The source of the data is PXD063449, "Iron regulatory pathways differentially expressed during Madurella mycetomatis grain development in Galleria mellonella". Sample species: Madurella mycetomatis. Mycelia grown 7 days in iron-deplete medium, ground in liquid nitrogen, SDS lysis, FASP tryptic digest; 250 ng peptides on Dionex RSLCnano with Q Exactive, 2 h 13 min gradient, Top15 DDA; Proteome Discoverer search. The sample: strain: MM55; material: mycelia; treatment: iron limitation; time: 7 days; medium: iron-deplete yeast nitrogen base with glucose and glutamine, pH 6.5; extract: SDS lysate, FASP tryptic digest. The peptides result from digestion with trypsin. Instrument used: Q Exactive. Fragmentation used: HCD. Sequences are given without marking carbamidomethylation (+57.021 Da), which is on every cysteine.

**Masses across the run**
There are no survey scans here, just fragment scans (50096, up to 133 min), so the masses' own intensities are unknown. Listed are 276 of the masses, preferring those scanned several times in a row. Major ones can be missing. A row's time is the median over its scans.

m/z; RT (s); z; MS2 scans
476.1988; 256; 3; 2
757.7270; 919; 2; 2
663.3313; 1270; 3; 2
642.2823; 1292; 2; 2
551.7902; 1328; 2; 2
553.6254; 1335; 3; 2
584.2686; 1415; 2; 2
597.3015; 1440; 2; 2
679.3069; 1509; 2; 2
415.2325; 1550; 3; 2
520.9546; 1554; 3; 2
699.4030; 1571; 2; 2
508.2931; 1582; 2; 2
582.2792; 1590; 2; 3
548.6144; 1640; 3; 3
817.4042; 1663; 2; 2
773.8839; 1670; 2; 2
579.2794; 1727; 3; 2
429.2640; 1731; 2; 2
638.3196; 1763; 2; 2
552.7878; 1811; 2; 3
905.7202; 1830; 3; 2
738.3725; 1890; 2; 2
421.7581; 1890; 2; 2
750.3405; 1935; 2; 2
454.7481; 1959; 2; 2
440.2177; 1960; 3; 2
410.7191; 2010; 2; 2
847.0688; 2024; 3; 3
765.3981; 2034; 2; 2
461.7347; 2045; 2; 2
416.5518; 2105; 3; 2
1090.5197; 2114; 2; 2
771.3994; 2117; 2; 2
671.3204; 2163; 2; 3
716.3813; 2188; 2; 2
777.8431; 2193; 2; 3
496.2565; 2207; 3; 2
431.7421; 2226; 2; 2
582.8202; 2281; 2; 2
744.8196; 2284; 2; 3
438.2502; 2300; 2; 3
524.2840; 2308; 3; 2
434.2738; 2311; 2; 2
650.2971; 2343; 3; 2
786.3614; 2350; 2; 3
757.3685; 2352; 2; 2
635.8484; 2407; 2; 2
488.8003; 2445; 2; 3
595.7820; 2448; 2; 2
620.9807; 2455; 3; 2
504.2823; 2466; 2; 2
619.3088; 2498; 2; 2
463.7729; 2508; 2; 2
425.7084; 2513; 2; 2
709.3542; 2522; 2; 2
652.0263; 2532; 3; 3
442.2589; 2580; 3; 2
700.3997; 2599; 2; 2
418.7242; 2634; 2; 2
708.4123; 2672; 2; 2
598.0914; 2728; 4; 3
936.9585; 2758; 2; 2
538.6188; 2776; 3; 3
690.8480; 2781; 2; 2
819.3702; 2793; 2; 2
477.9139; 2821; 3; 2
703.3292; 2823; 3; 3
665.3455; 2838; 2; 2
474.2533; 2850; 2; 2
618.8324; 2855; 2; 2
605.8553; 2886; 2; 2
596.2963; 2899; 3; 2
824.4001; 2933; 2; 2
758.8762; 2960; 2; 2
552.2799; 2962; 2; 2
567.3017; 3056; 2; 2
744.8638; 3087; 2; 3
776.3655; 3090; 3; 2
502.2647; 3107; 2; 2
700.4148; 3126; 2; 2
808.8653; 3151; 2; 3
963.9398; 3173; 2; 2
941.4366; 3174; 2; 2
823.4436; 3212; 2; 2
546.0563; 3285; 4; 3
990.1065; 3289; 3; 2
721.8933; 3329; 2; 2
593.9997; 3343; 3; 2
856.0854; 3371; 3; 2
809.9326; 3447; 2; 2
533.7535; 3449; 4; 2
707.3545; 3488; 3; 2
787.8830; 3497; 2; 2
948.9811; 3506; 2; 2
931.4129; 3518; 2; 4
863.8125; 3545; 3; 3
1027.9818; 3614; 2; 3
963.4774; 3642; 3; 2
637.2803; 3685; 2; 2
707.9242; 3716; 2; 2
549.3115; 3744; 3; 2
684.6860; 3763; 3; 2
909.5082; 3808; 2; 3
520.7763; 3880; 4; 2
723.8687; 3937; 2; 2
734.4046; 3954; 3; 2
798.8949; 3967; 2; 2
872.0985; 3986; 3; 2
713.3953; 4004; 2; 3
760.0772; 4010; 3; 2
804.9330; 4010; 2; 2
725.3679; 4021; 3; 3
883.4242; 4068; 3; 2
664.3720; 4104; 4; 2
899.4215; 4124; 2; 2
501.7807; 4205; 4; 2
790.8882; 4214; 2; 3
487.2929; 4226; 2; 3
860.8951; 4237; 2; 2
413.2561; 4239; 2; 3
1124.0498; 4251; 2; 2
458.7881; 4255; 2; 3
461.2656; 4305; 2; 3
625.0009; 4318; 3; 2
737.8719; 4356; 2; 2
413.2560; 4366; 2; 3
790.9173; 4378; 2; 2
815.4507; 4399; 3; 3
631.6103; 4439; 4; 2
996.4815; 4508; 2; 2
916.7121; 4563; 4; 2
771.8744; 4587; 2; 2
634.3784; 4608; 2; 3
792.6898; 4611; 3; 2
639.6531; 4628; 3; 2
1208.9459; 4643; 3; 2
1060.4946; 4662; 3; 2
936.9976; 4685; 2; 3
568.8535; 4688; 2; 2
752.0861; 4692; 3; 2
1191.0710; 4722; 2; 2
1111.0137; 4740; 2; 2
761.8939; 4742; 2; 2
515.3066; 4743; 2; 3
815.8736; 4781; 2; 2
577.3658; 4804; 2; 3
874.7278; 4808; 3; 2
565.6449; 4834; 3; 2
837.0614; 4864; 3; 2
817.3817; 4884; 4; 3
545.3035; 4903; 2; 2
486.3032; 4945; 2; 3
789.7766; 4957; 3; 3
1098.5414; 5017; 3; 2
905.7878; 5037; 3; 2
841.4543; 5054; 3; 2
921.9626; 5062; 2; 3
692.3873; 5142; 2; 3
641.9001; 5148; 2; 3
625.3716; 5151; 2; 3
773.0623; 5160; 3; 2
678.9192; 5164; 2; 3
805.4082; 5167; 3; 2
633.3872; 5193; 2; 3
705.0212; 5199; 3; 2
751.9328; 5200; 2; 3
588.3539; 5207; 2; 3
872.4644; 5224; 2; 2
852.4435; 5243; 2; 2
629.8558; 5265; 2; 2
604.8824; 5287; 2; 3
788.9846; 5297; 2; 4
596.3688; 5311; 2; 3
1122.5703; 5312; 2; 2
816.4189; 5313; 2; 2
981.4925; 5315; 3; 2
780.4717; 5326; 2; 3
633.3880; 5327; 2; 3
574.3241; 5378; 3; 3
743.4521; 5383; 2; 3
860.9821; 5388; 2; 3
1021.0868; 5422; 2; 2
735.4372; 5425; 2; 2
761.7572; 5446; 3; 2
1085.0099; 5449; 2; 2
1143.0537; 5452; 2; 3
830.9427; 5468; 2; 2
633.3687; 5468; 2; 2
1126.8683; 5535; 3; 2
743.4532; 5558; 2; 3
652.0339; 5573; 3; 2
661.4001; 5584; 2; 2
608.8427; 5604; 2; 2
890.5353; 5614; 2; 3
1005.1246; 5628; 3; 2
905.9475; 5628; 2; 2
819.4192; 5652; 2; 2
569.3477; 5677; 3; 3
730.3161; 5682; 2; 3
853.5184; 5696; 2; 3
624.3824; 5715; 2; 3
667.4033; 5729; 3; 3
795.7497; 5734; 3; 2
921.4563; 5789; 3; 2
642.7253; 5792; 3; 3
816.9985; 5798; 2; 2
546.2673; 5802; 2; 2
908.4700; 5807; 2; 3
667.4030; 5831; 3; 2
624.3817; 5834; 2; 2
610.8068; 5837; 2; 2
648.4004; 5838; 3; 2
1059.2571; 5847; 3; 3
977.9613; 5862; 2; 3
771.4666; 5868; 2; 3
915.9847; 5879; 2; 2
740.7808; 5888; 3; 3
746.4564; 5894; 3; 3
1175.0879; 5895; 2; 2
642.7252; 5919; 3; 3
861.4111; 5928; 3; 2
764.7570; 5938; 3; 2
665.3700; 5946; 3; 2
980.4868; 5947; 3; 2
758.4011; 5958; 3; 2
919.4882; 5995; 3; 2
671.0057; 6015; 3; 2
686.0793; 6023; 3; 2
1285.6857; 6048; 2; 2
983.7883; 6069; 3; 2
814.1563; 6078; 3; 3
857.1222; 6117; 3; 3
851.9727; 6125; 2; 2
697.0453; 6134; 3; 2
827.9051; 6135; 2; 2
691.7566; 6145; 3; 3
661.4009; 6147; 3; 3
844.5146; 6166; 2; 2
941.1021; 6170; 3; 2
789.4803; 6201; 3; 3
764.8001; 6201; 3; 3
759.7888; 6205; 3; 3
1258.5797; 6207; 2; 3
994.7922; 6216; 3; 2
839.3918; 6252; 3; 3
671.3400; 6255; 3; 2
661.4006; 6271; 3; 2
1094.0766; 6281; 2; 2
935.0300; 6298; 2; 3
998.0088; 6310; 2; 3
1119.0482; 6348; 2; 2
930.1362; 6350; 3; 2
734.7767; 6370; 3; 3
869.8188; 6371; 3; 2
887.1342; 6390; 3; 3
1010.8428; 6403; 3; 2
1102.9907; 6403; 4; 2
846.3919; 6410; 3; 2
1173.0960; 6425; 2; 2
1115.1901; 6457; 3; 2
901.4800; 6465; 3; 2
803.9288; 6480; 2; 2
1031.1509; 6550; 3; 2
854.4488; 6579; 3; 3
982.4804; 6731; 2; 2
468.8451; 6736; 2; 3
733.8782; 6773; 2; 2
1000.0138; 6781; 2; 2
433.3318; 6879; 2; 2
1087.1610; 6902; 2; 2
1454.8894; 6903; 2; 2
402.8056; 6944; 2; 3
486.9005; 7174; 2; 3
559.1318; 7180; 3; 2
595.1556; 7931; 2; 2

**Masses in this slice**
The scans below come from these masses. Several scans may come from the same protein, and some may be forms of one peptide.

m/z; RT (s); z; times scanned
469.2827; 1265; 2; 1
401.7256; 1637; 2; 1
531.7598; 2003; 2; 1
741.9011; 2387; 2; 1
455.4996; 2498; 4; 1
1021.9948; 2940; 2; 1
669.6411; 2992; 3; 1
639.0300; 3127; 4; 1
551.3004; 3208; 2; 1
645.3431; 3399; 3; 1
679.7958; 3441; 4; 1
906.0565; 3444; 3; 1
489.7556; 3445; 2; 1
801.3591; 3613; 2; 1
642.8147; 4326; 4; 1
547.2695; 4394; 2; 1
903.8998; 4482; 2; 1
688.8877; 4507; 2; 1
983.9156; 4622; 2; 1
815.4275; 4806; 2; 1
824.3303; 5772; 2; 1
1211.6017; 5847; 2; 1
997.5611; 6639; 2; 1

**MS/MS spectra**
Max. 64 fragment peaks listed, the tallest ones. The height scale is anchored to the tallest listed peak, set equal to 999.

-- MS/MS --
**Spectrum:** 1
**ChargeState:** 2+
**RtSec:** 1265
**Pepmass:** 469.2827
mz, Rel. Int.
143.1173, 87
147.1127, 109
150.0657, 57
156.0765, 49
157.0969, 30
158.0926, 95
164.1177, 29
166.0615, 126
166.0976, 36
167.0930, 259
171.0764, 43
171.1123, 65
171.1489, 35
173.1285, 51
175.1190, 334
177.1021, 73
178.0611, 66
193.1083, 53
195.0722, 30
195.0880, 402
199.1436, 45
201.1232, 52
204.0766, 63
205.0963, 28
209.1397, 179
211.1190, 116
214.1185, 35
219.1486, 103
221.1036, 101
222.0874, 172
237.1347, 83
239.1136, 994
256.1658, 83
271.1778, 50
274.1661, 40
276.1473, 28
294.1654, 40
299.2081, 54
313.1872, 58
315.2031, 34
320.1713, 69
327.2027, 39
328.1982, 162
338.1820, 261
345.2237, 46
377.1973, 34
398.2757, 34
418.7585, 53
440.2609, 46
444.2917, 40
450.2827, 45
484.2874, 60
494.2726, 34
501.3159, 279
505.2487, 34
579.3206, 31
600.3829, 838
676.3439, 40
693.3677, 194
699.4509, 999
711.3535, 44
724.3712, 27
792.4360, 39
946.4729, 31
Likeliest peptide: THVVGVGIR
Posterior probability: 0.99
Labelled peaks: y7 at 699.4509; b2 at 239.1136; y6 at 600.3829; y1 at 175.1190; y5 at 501.3159; b3 at 338.1820; int. HV-CO at 209.1397; y3-NH3 at 328.1982; a2 at 211.1190; b2-H2O at 221.1036; y1-NH3 at 158.0926; int. GI-CO at 143.1173; int. VVG at 256.1658; int. HV at 237.1347; b3-H2O at 320.1713; int. GI at 171.1123; y5-NH3 at 484.2874; int. VGVG at 313.1872; y8 2+ at 418.7585; y2-NH3 at 271.1778; y3 at 345.2237; int. VV at 199.1436; y4 at 444.2917; int. GVGI at 327.2027; int. VV-CO at 171.1489; int. GVG at 214.1185; b5 at 494.2726; int. VG at 157.0969

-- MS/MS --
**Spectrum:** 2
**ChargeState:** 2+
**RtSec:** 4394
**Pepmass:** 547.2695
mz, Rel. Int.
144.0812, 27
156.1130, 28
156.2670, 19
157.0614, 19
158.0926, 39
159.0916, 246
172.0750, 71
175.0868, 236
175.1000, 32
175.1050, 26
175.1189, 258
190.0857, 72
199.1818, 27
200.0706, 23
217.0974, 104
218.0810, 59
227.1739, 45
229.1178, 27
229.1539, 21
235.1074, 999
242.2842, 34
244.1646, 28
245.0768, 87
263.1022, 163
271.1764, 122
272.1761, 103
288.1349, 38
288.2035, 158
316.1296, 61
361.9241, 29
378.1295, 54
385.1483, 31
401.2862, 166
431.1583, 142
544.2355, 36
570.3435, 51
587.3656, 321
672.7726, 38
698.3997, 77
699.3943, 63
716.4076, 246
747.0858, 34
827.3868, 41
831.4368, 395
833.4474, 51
Likeliest peptide: DFDEWILR
Posterior probability: 0.99
Labelled peaks: a2 at 235.1074; y6 at 831.4368; y4 at 587.3656; y1 at 175.1189; Imm-W at 159.0916; y5 at 716.4076; y3 at 401.2862; b2 at 263.1022; y2 at 288.2035; int. DEW at 431.1583; y2-NH3 at 271.1764; int. DE at 245.0768; y5-H2O at 698.3997; int. EW at 316.1296; b3 at 378.1295; y4-NH3 at 570.3435; int. IL at 227.1739; y1-NH3 at 158.0926; int. EW-CO at 288.1349; int. DEWI at 544.2355; int. IL-CO at 199.1818

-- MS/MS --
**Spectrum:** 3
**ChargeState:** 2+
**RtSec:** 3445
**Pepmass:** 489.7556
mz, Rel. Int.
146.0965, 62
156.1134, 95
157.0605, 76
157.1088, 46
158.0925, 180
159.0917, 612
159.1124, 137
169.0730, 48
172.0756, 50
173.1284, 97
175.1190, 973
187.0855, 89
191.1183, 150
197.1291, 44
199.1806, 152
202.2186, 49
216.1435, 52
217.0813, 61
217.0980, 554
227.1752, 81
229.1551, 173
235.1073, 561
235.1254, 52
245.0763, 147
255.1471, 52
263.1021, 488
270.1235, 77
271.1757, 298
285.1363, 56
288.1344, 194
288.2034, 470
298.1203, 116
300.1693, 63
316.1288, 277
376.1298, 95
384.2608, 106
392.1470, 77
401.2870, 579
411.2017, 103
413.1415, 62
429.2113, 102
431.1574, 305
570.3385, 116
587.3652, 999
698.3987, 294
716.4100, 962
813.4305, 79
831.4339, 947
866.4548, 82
Against scan 2, the neutral mass is about 115.03 Da lighter. Shared peaks include that scan's y1, y2, y3, y4, y5 and y6. Shifted by that mass: scan 2's b3 to 263.1021 (b2 here).
Likeliest peptide: FDEWILR
Posterior probability: 0.99
Labelled peaks: y4 at 587.3652; y1 at 175.1190; y5 at 716.4100; y6 at 831.4339; Imm-W at 159.0917; y3 at 401.2870; a2 at 235.1073; b2 at 263.1021; y2 at 288.2034; int. DEW at 431.1574; y2-NH3 at 271.1757; y5-H2O at 698.3987; int. EW at 316.1288; int. EW-CO at 288.1344; y1-NH3 at 158.0925; int. IL-CO at 199.1806; int. DE at 245.0763; int. EW-H2O at 298.1203; y4-NH3 at 570.3385; y3-NH3 at 384.2608; int. EWI-H2O at 411.2017; int. EWI at 429.2113; int. IL at 227.1752; y6-H2O at 813.4305; b3 at 392.1470; int. WI at 300.1693; int. DE-CO at 217.0813; y1-H2O at 157.1088

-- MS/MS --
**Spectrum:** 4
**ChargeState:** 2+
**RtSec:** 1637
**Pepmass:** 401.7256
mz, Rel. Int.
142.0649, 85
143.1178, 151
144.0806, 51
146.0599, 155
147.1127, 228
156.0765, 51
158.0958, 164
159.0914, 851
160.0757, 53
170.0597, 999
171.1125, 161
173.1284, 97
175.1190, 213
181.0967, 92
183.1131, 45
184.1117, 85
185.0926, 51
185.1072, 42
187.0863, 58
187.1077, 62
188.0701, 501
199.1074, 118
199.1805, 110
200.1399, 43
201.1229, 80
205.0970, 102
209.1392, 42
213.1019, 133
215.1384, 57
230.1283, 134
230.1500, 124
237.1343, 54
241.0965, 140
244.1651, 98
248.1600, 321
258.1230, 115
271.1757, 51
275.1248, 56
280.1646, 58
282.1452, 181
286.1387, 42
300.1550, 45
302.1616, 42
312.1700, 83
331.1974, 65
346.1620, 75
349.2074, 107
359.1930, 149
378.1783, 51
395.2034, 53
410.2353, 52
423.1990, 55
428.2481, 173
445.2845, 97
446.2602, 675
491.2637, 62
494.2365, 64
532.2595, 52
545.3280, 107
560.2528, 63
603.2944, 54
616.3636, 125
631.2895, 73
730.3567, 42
Likeliest peptide: WAVPTTK
Posterior probability: 0.99
Labelled peaks: Imm-W at 159.0914; y4 at 446.2602; y2 at 248.1600; y1 at 147.1127; int. PTT-H2O at 282.1452; y4-H2O at 428.2481; a2 at 230.1283; y6 at 616.3636; y2-H2O at 230.1500; b2 at 258.1230; y3 at 349.2074; y5 at 545.3280; y3-H2O at 331.1974; int. PTT at 300.1550

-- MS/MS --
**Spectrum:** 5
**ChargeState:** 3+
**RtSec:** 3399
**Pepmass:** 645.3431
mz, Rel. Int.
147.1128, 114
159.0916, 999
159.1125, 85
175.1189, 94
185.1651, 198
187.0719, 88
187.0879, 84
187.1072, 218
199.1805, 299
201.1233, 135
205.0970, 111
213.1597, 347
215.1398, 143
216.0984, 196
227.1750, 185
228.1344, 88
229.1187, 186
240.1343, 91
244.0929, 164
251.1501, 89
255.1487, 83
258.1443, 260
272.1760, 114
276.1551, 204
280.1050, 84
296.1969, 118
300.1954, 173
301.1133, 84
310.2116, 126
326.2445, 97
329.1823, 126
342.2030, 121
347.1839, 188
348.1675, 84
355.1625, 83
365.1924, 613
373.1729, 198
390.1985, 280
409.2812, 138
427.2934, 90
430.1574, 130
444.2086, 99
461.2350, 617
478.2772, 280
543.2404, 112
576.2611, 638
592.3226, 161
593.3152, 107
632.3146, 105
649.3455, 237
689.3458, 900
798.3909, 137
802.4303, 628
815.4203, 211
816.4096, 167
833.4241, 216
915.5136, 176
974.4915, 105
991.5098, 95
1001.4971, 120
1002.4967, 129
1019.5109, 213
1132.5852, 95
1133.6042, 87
Likeliest peptide: LNHLNGPSWLILDANEK
Posterior probability: 0.99
Labelled peaks: Imm-W at 159.0916; y6 at 689.3458; y5 at 576.2611; y7 at 802.4303; y4 at 461.2350; b3 at 365.1924; int. LI-CO at 199.1805; y3 at 390.1985; b4 at 478.2772; y2-H2O at 258.1443; b6 at 649.3455; b8 at 833.4241; b9 at 1019.5109; b8-H2O at 815.4203; y2 at 276.1551; y3-NH3 at 373.1729; int. NE-CO at 216.0984; b3-H2O at 347.1839; int. LD at 229.1187; int. LI at 227.1750; y8 at 915.5136; int. NE at 244.0929; b5 at 592.3226; int. LD-CO at 201.1233; int. DANE at 430.1574; b9-H2O iso1 at 1002.4967; int. ILD at 342.2030; b9-H2O at 1001.4971; y1 at 147.1128; b6-NH3 at 632.3146; y4-NH3 at 444.2086; b10 at 1132.5852; a9 at 991.5098; int. HL at 251.1501; b2 at 228.1344; int. DA at 187.0719; int. DAN at 301.1133; y3-NH3 2+ at 187.0879; b3-NH3 at 348.1675

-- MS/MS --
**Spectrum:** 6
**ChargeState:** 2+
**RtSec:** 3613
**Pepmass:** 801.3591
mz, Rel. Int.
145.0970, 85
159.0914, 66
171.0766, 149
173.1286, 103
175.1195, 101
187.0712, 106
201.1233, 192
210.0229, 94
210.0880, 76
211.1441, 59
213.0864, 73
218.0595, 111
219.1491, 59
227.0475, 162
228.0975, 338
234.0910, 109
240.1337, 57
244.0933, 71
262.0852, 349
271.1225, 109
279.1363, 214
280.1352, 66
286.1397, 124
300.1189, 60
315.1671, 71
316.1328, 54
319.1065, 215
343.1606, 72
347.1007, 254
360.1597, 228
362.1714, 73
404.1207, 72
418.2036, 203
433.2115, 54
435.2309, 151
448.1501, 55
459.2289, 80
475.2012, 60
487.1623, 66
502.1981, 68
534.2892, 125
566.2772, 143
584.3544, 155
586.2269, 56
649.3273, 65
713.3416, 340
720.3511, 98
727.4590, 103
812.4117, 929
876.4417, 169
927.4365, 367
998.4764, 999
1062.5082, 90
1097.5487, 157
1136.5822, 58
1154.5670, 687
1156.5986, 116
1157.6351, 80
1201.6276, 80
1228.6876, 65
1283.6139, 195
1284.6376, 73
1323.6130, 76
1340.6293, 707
Likeliest peptide: TCGEGVADVFMRPY
Posterior probability: 0.99
Labelled peaks: y8 at 998.4764; y6 at 812.4117; y12 at 1340.6293; y10 at 1154.5670; y7 at 927.4365; b2 at 262.0852; y5 at 713.3416; int. CGE at 347.1007; b3 at 319.1065; y2 at 279.1363; y3-NH3 at 418.2036; y11 at 1283.6139; y9 at 1097.5487; y3 at 435.2309; y4 at 566.2772; int. VFMR at 534.2892; int. EGV at 286.1397; int. CG at 218.0595; a2 at 234.0910; int. GE at 187.0712; y12-NH3 at 1323.6130; int. DVF at 362.1714; int. GEGV at 343.1606; int. CGEG at 404.1207; int. GEG at 244.0933; b5-H2O at 487.1623; b6-H2O at 586.2269; b4 at 448.1501; int. ADVF at 433.2115

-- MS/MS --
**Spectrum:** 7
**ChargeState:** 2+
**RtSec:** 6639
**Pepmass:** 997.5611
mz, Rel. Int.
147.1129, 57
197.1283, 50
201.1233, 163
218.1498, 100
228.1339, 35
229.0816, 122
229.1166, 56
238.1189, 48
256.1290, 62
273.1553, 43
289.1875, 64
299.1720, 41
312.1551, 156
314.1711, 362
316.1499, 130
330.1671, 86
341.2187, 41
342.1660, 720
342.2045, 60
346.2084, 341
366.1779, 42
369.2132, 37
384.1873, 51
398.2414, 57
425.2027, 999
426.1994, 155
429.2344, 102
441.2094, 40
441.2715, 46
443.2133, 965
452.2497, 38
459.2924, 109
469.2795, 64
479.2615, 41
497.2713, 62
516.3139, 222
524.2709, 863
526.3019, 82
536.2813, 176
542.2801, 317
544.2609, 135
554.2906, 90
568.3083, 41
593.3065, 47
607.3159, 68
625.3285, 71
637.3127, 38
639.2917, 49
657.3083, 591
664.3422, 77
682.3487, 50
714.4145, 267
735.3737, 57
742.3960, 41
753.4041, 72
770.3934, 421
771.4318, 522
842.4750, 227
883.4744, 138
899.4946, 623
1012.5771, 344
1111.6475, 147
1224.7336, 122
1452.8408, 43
Likeliest peptide: (+42.01)-ADITVDILVIGAGPTGLGAAK
Posterior probability: 0.99
Labelled peaks: b4-H2O at 425.2027; b4 at 443.2133; b5-H2O at 524.2709; b3 at 342.1660; y11 at 899.4946; b6 at 657.3083; y9 at 771.4318; b7 at 770.3934; a3 at 314.1711; y12 at 1012.5771; y4 at 346.2084; b5 at 542.2801; y8 at 714.4145; y10 at 842.4750; y6 at 516.3139; y2-NH3 at 201.1233; int. DIT-H2O at 312.1551; y13 at 1111.6475; b8 at 883.4744; int. TVD at 316.1499; y14 at 1224.7336; b2 at 229.0816; y5 at 459.2924; int. DITV at 429.2344; y2 at 218.1498; int. DIT at 330.1671; y3 at 289.1875; int. GPT at 256.1290; int. PTGLGA at 497.2713; int. DIL at 342.2045; y1 at 147.1129; int. DI at 229.1166; b6-H2O at 639.2917; int. GPT-H2O at 238.1189; int. VDIL at 441.2715; y16 at 1452.8408; a7 at 742.3960; int. VIGA at 341.2187; int. IGAG at 299.1720; int. PTGL at 369.2132; int. GLG at 228.1339

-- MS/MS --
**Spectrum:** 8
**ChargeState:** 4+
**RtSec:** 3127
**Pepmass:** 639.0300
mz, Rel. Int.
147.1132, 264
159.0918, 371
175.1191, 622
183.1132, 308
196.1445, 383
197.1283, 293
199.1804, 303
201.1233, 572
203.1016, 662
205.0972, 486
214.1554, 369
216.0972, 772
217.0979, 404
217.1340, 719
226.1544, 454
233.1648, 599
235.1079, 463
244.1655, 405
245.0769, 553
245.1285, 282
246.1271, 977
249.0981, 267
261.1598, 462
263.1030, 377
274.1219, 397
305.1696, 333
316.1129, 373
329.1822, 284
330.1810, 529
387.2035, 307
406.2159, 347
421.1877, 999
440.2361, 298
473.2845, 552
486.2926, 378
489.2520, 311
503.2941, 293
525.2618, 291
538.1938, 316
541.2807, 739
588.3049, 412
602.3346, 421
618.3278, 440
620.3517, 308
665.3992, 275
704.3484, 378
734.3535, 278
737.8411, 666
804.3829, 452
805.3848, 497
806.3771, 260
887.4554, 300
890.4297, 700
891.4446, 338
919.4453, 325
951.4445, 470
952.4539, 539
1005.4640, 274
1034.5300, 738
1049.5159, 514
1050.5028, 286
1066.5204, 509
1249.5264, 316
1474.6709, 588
Likeliest peptide: FDDCLDEALPKEDDWYTHQR
Posterior probability: 0.90
Labelled peaks: y4 at 541.2807; y6 at 890.4297; y11 2+ at 737.8411; y1 at 175.1191; y11 at 1474.6709; a2 at 235.1079; y5 at 704.3484; b2 at 263.1030; int. DEA at 316.1129; Imm-W at 159.0918; y9 at 1249.5264; y3 at 440.2361; y7 at 1005.4640

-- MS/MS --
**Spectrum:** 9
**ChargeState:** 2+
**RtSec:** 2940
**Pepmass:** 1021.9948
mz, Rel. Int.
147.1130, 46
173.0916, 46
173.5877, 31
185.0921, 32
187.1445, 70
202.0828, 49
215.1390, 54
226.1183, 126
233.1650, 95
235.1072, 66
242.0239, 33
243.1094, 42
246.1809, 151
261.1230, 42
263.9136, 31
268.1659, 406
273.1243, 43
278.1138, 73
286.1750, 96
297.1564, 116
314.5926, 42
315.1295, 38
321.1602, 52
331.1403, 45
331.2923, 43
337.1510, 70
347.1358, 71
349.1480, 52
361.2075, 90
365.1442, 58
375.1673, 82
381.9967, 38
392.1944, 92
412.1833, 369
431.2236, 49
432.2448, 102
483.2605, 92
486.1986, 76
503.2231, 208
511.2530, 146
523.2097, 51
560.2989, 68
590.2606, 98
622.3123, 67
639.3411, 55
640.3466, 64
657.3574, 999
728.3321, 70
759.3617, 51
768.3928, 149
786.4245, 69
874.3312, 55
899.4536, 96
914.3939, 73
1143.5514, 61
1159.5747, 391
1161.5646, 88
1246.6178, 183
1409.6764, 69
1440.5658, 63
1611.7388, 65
Likeliest peptide: ATIFSNYSPYNQPQADVK
Posterior probability: 0.99
Labelled peaks: y6 at 657.3574; b3-H2O at 268.1659; y10 at 1159.5747; int. PQAD at 412.1833; int. PYNQ at 503.2231; y11 at 1246.6178; y2 at 246.1809; y7-NH3 at 768.3928; int. PQADV at 511.2530; int. QP at 226.1183; int. PQA at 297.1564; y4 at 432.2448; y8 at 899.4536; b3 at 286.1750; y3 at 361.2075; int. PYN at 375.1673; int. NY at 278.1138; int. SNY-H2O at 347.1358; int. PYNQPQ at 728.3321; int. TI-CO at 187.1445; y12 at 1409.6764; y5 at 560.2989; int. FS at 235.1072; b14 at 1611.7388; int. SNY at 365.1442; y6-H2O at 639.3411; int. TI at 215.1390; int. FSN at 349.1480; int. SN at 202.0828; b2 at 173.0916; y1 at 147.1130; int. FSN-H2O at 331.1403; int. NQ at 243.1094; int. PY at 261.1230; int. QAD at 315.1295; int. SP at 185.0921

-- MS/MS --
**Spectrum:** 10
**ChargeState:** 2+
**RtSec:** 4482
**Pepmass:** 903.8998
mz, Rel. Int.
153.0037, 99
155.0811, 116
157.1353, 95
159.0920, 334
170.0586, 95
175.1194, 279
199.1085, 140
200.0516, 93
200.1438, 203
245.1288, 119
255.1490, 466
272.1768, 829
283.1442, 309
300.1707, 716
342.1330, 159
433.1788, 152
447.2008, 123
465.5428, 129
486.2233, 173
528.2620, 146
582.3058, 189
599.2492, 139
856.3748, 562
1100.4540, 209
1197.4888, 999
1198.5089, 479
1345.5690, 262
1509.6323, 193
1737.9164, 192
Likeliest peptide: WLYFPEDNCPFYR
Posterior probability: 0.99
Labelled peaks: y9 at 1197.4888; a2 at 272.1768; b2 at 300.1707; y6 at 856.3748; Imm-W at 159.0920; y1 at 175.1194; y8 at 1100.4540; y4 at 582.3058; y9 2+ at 599.2492; int. FP at 245.1288

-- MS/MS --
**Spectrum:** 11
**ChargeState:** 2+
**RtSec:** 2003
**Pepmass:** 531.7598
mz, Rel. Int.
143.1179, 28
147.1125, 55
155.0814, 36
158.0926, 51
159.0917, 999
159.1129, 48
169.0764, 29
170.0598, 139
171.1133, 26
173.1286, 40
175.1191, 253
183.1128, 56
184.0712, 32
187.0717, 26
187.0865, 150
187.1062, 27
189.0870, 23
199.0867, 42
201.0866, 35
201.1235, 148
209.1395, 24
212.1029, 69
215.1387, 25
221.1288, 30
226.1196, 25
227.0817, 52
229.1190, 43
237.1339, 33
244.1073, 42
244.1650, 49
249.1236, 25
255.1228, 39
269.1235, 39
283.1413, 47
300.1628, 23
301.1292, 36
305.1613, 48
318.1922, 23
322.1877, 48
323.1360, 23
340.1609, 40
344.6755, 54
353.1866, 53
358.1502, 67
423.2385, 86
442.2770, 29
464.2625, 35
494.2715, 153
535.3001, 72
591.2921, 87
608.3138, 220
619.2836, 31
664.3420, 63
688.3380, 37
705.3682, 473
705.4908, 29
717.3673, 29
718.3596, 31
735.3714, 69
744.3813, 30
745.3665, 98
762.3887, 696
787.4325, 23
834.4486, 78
Likeliest peptide: GGWGPNATFR
Posterior probability: 0.99
Labelled peaks: Imm-W at 159.0917; y7 at 762.3887; y6 at 705.3682; y1 at 175.1191; y5 at 608.3138; y4 at 494.2715; y7-NH3 at 745.3665; y5-NH3 at 591.2921; y3 at 423.2385; int. PN at 212.1029; b4 at 358.1502; y6-NH3 2+ at 344.6755; y6 2+ at 353.1866; y1-NH3 at 158.0926; y2 at 322.1877; y2-NH3 at 305.1613; int. PNA at 283.1413; int. GW at 244.1073; int. GPNA at 340.1609; int. GPN at 269.1235; y6-NH3 at 688.3380; int. GP at 155.0814; b3 at 301.1292; y7-H2O at 744.3813; int. TF-CO at 221.1288; int. TF at 249.1236

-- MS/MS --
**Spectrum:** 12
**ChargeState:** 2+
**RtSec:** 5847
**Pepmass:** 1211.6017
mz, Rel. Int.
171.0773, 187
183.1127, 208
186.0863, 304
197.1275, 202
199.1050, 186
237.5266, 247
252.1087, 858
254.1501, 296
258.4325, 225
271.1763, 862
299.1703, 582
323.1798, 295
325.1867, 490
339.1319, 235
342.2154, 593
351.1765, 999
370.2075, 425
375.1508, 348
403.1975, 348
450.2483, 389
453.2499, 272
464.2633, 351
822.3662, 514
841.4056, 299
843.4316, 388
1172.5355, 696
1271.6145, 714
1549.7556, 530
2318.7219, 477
Likeliest peptide: AGGLASTDVTPEGFLYDVGGHVIF
Posterior probability: 0.60
Labelled peaks: a4 at 271.1763; b4 at 299.1703; y14 at 1549.7556; b5 at 370.2075; y8 at 843.4316; b3 at 186.0863

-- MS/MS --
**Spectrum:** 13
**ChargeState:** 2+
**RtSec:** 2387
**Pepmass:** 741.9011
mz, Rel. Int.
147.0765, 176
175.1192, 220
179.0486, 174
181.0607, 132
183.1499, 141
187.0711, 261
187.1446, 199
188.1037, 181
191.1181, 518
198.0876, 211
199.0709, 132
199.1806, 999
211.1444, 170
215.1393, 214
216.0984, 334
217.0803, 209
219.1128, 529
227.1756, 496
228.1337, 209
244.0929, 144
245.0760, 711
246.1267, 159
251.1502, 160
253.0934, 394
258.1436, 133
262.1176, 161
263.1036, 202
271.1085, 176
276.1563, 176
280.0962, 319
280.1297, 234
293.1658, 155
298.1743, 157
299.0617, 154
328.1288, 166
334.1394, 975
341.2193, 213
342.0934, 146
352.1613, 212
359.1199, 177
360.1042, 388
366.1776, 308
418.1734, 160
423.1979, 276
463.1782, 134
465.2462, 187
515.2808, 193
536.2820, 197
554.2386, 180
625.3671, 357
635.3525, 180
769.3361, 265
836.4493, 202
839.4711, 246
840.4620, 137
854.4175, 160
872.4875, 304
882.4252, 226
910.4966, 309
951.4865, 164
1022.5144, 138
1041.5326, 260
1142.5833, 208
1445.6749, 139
Likeliest peptide: LINTMAVDHLVEK
Posterior probability: 0.99
Labelled peaks: a2 at 199.1806; b2 at 227.1756; y5 at 625.3671; y8 at 910.4966; int. DHL at 366.1776; int. AVDH at 423.1979; y9 at 1041.5326; y7 at 839.4711; b3 at 341.2193; int. VDH at 352.1613; y10 at 1142.5833; int. VDHL at 465.2462; y2 at 276.1563; int. NTMA at 418.1734; y2-H2O at 258.1436

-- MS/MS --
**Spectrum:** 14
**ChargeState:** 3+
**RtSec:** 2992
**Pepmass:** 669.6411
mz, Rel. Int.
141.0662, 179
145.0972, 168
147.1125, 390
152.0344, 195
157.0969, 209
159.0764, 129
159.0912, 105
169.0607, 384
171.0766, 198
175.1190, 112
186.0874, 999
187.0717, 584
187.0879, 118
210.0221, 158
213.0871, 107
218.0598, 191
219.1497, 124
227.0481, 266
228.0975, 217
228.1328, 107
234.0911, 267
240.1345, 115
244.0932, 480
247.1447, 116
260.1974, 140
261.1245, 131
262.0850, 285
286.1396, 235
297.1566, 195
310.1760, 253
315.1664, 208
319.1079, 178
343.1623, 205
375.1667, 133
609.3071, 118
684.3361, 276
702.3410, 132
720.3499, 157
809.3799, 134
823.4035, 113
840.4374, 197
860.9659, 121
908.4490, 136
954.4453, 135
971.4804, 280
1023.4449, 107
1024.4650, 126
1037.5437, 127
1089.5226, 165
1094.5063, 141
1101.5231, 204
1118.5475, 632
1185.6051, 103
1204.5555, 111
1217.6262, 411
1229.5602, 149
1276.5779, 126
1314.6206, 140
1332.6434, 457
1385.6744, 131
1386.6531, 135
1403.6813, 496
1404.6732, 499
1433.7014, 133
Against scan 6, this peptide measures about 405.20 Da heavier. The peaks in common include scan 6's b2 and b3. Moved by the same mass: that scan's y2 to 684.3361 (y5 here), y3 to 840.4374 (y6 here), y4 to 971.4804 (y7 here), y5 to 1118.5475 (y8 here), y6 to 1217.6262 (y9 here).
Likeliest peptide: TCGEGVADVFMRPYNYK
Posterior probability: 0.99
Labelled peaks: y8 at 1118.5475; y11 iso1 at 1404.6732; y11 at 1403.6813; int. GEG at 244.0932; y10 at 1332.6434; y9 at 1217.6262; y1 at 147.1125; b2 at 262.0850; y7 at 971.4804; y5 at 684.3361; a2 at 234.0911; y2 at 310.1760; int. EGV at 286.1396; int. GEGV at 343.1623; y8-NH3 at 1101.5231; y6 at 840.4374; b3 at 319.1079; y10-H2O at 1314.6206; y7-NH3 at 954.4453; y11-NH3 at 1386.6531; int. PYN at 375.1667; y11 2+ at 702.3410; y11-H2O at 1385.6744; y9 2+ at 609.3071; y6-NH3 at 823.4035; int. GVA at 228.1328

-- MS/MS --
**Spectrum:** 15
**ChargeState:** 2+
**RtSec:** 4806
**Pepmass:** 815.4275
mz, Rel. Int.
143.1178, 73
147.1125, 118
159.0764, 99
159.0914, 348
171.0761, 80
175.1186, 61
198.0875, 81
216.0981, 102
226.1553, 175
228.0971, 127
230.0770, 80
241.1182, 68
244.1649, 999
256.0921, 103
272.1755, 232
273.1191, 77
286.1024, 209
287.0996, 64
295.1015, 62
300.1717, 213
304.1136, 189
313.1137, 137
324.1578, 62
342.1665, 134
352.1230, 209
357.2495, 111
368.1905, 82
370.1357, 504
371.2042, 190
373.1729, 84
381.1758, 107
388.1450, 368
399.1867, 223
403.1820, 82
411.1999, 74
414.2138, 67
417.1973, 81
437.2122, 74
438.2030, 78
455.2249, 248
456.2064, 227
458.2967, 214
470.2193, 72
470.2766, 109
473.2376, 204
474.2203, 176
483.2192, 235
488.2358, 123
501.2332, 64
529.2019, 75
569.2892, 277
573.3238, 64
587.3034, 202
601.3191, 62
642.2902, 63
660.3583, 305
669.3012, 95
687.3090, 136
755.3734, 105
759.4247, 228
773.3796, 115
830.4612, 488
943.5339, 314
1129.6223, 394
Likeliest peptide: DGTGGIWIAVSDTLPK
Posterior probability: 0.99
Labelled peaks: y2 at 244.1649; b5-H2O at 370.1357; y8 at 830.4612; y10 at 1129.6223; b5 at 388.1450; Imm-W at 159.0914; y6 at 660.3583; b6-H2O at 483.2192; int. IW-CO at 272.1755; y7 at 759.4247; y4 at 458.2967; int. IW at 300.1717; int. SDT-H2O at 286.1024; a6 at 473.2376; int. WIA at 371.2042; int. SDT at 304.1136; y2-H2O at 226.1553; b4-H2O at 313.1137; b7 at 687.3090; y1 at 147.1125; y3 at 357.2495; int. GIWI at 470.2766; b3-H2O at 256.0921; int. GTG at 216.0981; int. GT at 159.0764; b7-H2O at 669.3012; int. AVSD at 373.1729; int. VSDT at 403.1820; int. GTG-H2O at 198.0875; int. SDTL at 417.1973; int. GTGG at 273.1191; int. GGIW at 414.2138; y5 at 573.3238; b6 at 501.2332

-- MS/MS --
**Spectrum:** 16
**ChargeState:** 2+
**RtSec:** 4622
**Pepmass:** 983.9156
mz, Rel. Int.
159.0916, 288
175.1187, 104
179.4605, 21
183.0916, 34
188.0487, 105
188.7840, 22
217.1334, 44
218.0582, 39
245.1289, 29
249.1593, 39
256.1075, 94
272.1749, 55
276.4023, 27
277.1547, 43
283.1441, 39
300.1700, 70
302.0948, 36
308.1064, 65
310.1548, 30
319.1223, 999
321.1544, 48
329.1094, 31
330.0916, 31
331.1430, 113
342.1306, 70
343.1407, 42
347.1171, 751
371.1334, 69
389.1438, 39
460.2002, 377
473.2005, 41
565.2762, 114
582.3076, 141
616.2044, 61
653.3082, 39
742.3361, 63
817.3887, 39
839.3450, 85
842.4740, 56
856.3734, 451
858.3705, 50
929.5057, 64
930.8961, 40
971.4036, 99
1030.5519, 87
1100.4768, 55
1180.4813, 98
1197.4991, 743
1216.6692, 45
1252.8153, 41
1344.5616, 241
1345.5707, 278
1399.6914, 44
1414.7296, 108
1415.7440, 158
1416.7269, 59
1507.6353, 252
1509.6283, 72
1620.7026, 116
Compared with scan 10, the neutral mass is about 160.03 Da heavier. Shared peaks include scan 10's y1, y4, y6 and y9. Shifted by that mass: scan 10's b2 to 460.2002 (b3 here).
Likeliest peptide: CWLYFPEDNCPFYR
Posterior probability: 0.99
Labelled peaks: a2 at 319.1223; b2 at 347.1171; y9 at 1197.4991; y6 at 856.3734; b3 at 460.2002; Imm-W at 159.0916; y10 iso1 at 1345.5707; y11 at 1507.6353; y10 at 1344.5616; y4 at 582.3076; y12 at 1620.7026; y4-NH3 at 565.2762; y1 at 175.1187; y7 at 971.4036; y9-NH3 at 1180.4813; y6-NH3 at 839.3450; int. WL at 300.1700; int. PED at 342.1306; y5 at 742.3361; int. PEDNC at 616.2044; int. WL-CO at 272.1749; y2-NH3 at 321.1544; int. FP-CO at 217.1334; int. LY at 277.1547; int. LY-CO at 249.1593; b2-H2O at 329.1094; int. FP at 245.1289

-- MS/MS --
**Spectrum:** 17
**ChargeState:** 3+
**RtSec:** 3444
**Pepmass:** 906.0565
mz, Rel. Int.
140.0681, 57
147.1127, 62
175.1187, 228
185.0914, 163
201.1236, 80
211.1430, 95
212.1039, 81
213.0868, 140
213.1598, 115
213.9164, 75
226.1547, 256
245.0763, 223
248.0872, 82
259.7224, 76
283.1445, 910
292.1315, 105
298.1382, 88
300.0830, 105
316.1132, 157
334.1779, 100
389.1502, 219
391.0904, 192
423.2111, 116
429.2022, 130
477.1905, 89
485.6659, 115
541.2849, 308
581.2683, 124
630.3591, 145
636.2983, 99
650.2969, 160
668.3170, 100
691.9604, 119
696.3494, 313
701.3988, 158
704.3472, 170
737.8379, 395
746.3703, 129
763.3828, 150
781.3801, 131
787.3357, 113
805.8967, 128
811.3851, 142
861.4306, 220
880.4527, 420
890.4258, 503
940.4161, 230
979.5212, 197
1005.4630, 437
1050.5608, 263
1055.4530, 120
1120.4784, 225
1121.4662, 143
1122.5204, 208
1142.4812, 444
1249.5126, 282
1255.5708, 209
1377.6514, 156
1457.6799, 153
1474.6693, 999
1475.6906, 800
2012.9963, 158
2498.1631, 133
Compared with scan 8, this peptide measures about 163.06 Da heavier. The peaks in common include that scan's y1, y4, y5, y6, y9, y11 and y11 2+.
Likeliest peptide: YFDDCLDEALPKEDDWYTHQR
Posterior probability: 0.90
Labelled peaks: y11 at 1474.6693; a2 at 283.1445; y6 at 890.4258; y11 2+ at 737.8379; y4 at 541.2849; y9 at 1249.5126; y1 at 175.1187; y8 at 1120.4784; int. DCL at 389.1502; int. DDC at 391.0904; y5 at 704.3472; int. DEA at 316.1132; y3-NH3 at 423.2111

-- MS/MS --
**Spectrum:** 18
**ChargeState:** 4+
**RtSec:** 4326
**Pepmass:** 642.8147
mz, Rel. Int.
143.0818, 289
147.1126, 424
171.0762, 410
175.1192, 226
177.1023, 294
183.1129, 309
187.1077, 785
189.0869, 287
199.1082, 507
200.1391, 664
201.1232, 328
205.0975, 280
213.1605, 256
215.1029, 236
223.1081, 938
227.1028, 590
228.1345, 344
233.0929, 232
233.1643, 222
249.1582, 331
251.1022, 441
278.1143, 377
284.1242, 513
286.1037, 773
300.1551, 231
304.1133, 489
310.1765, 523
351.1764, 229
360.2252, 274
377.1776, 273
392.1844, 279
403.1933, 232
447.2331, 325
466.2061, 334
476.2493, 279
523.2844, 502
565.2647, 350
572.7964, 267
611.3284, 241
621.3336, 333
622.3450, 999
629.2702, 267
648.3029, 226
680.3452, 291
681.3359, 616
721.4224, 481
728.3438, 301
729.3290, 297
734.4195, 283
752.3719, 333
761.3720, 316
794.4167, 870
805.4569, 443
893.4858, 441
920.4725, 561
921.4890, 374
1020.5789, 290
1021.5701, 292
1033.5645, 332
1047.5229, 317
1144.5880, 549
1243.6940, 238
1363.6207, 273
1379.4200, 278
Likeliest peptide: STDVTPEGFLYDVGGHVIFSHYK
Posterior probability: 0.99
Labelled peaks: y6 at 794.4167; b3-H2O at 286.1037; y5 at 681.3359; y10 at 1144.5880; y2 at 310.1765; int. PEG at 284.1242; b3 at 304.1133; y7 at 893.4858; y1 at 147.1126; b2-H2O at 171.0762; y13-H2O 2+ at 752.3719; y3 at 447.2331; y13 2+ at 761.3720; b2 at 189.0869; int. VIF at 360.2252; y10 2+ at 572.7964; int. VGGH at 351.1764

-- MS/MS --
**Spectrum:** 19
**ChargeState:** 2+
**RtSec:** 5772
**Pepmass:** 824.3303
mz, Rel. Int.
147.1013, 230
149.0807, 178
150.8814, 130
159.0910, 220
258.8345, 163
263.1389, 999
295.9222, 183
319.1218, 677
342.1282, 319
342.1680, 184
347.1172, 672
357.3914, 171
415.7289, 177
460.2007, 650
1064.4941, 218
Against scan 16, this peptide measures about 319.17 Da lighter. Shared peaks include that scan's b2 and b3. Shifted by that mass: that scan's y4 to 263.1389 (y2 here).
Likeliest peptide: CWLYFPEDNCPF
Posterior probability: 0.60
Labelled peaks: y2 at 263.1389; a2 at 319.1218; b2 at 347.1172; b3 at 460.2007; int. PED at 342.1282; Imm-W at 159.0910

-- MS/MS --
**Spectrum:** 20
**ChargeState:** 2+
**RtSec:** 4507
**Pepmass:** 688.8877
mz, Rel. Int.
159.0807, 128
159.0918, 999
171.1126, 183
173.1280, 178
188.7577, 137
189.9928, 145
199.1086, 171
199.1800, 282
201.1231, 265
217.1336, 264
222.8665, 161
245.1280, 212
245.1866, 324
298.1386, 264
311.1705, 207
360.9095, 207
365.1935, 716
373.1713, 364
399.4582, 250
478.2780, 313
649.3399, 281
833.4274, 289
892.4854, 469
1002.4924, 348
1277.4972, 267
Compared with scan 5, the neutral mass is about 557.25 Da lighter. Recurring here: that scan's b3, b4, b6 and b8. Moved by the same mass: that scan's y7 to 245.1866 (y2 here).
Likeliest peptide: LNHLNGPSWLIL
Posterior probability: 0.90
Labelled peaks: Imm-W at 159.0918; b3 at 365.1935; y2 at 245.1866; b4 at 478.2780; b8 at 833.4274; b6 at 649.3399

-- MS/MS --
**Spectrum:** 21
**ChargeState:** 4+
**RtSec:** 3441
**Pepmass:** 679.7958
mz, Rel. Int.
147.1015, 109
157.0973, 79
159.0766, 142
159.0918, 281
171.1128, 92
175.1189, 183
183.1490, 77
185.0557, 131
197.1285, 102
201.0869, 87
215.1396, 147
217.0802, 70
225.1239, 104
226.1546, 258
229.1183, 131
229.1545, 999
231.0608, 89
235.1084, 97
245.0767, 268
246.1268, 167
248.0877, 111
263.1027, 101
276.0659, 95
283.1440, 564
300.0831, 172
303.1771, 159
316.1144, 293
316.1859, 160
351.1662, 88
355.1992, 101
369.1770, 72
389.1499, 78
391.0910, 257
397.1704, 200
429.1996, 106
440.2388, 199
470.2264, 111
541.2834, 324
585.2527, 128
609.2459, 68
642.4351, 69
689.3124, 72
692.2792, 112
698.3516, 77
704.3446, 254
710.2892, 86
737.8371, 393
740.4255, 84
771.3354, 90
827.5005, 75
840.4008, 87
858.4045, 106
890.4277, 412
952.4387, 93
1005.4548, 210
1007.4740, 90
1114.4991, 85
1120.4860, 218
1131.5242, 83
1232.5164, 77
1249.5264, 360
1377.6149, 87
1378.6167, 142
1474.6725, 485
Same neutral mass as scan 17, in a different charge state and at about the same time. The peaks in common include that scan's y1, y4, y5, y6, y8, y9, y11 and y11 2+.
Likeliest peptide: YFDDCLDEALPKEDDWYTHQR
Posterior probability: 0.99
Labelled peaks: a2 at 283.1440; y11 at 1474.6725; y6 at 890.4277; y11 2+ at 737.8371; y9 at 1249.5264; y4 at 541.2834; int. DEA at 316.1144; Imm-W at 159.0918; int. DDC at 391.0910; y5 at 704.3446; y8 at 1120.4860; y7 at 1005.4548; y3 at 440.2388; y1 at 175.1189; y2 at 303.1771; y10 iso1 at 1378.6167; int. PKEDD at 585.2527; int. PKED at 470.2264; int. LDEA at 429.1996; int. PKE at 355.1992; int. PKEDDW at 771.3354; y10 at 1377.6149; int. DCL at 389.1499; y10 2+ at 689.3124

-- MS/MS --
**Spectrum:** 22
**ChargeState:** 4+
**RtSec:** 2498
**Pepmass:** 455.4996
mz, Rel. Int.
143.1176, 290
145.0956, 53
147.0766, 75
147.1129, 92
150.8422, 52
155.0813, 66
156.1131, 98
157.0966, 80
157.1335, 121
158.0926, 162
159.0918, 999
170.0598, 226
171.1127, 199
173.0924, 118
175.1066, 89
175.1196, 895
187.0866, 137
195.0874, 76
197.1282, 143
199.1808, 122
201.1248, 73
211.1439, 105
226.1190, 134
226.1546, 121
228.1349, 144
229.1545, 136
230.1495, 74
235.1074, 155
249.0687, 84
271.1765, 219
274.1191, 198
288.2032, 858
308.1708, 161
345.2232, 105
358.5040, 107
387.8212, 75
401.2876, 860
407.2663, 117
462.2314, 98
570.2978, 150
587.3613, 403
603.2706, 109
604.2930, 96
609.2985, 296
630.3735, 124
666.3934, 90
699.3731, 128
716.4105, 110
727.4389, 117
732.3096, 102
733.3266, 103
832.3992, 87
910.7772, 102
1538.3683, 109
Against scan 2, this peptide measures about 725.44 Da heavier. The peaks in common include that scan's y1, y2, y3, y4 and y5.
Likeliest peptide: VATTKPKDFDEWILR
Posterior probability: 0.90
Labelled peaks: Imm-W at 159.0918; y1 at 175.1196; y3 at 401.2876; y2 at 288.2032; y4 at 587.3613; a2 at 143.1176; y2-NH3 at 271.1765; b2 at 171.1127; y1-NH3 at 158.0926; int. KP at 226.1546; int. AT at 173.0924; y5 at 716.4105; int. TK at 230.1495; int. AT-H2O at 155.0813; int. AT-CO at 145.0956

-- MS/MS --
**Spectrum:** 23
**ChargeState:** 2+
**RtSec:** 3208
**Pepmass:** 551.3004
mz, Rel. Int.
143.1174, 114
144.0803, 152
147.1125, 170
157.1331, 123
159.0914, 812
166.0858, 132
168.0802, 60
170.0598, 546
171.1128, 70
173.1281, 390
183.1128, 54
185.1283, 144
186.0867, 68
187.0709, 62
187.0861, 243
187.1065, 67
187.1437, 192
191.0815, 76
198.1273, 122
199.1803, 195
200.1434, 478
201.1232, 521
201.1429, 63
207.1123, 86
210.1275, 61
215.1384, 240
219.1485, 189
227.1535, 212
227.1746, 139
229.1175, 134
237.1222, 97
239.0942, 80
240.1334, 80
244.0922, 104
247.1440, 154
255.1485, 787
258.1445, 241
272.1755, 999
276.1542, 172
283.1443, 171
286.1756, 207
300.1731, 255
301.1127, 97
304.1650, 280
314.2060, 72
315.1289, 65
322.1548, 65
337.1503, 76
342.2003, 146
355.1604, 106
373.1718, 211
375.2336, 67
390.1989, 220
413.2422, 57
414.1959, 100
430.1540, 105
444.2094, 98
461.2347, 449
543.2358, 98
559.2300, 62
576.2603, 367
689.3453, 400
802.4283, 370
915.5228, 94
Against scan 5, this peptide measures about 832.42 Da lighter. Recurring here: scan 5's y1, y2, y3, y4, y5, y6, y7 and y8.
Likeliest peptide: WLILDANEK
Posterior probability: 0.99
Labelled peaks: a2 at 272.1755; Imm-W at 159.0914; y4 at 461.2347; y6 at 689.3453; y7 at 802.4283; y5 at 576.2603; b2 at 300.1731; y2-H2O at 258.1445; y3 at 390.1989; y3-NH3 at 373.1718; y2 at 276.1542; y1 at 147.1125; int. ILD at 342.2003; int. DANE at 430.1540; int. LDAN at 414.1959; y4-NH3 at 444.2094; int. DAN at 301.1127; y8 at 915.5228; int. ANE at 315.1289; y5-NH3 at 559.2300; int. ILDA at 413.2422

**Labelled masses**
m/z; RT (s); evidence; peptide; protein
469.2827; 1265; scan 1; THVVGVGIR; Ferredoxin--NADP reductase (A0A175W331)
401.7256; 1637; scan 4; WAVPTTK; Ferredoxin--NADP reductase (A0A175W331)
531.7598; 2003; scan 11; GGWGPNATFR; Ferredoxin--NADP reductase (A0A175W331)
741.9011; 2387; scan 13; LINTMAVDHLVEK; Ferredoxin--NADP reductase (A0A175W331)
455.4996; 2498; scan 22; VATTKPKDFDEWILR; Ferredoxin--NADP reductase (A0A175W331)
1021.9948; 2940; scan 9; ATIFSNYSPYNQPQADVK; Ferredoxin--NADP reductase (A0A175W331)
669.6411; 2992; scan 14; TCGEGVADVFMRPYNYK; Ferredoxin--NADP reductase (A0A175W331)
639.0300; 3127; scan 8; FDDCLDEALPKEDDWYTHQR; Ferredoxin--NADP reductase (A0A175W331)
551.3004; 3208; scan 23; WLILDANEK; Ferredoxin--NADP reductase (A0A175W331)
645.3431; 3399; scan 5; LNHLNGPSWLILDANEK; Ferredoxin--NADP reductase (A0A175W331)
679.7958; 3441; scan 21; YFDDCLDEALPKEDDWYTHQR; Ferredoxin--NADP reductase (A0A175W331)
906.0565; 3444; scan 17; YFDDCLDEALPKEDDWYTHQR; Ferredoxin--NADP reductase (A0A175W331)
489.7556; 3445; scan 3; FDEWILR; Ferredoxin--NADP reductase (A0A175W331)
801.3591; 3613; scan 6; TCGEGVADVFMRPY; Ferredoxin--NADP reductase (A0A175W331)
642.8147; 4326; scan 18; STDVTPEGFLYDVGGHVIFSHYK; Ferredoxin--NADP reductase (A0A175W331)
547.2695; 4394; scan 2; DFDEWILR; Ferredoxin--NADP reductase (A0A175W331)
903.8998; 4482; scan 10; WLYFPEDNCPFYR; Ferredoxin--NADP reductase (A0A175W331)
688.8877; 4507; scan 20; LNHLNGPSWLIL; Ferredoxin--NADP reductase (A0A175W331)
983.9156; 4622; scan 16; CWLYFPEDNCPFYR; Ferredoxin--NADP reductase (A0A175W331)
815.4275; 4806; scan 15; DGTGGIWIAVSDTLPK; Ferredoxin--NADP reductase (A0A175W331)
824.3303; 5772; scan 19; CWLYFPEDNCPF (uncertain); Ferredoxin--NADP reductase (A0A175W331), if the peptide is right
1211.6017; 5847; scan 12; AGGLASTDVTPEGFLYDVGGHVIF (uncertain); Ferredoxin--NADP reductase (A0A175W331), if the peptide is right
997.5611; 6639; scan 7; (+42.01)-ADITVDILVIGAGPTGLGAAK; Ferredoxin--NADP reductase (A0A175W331)

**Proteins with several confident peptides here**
- Scans 1, 2, 3, 4, 5, 6, 7, 8, 9, 10, 11, 13, 14, 15, 16, 17, 18, 20, 21, 22 and 23: 20 peptides of Ferredoxin--NADP reductase (MMYC01_205425, A0A175W331). These scans cover residues 2-22, 24-40, 46-89, 132-163, 165-171, 200-209, 214-229, 263-275, 293-301 and 312-343 of its 516 residues. Scans 12 and 19 may belong here too.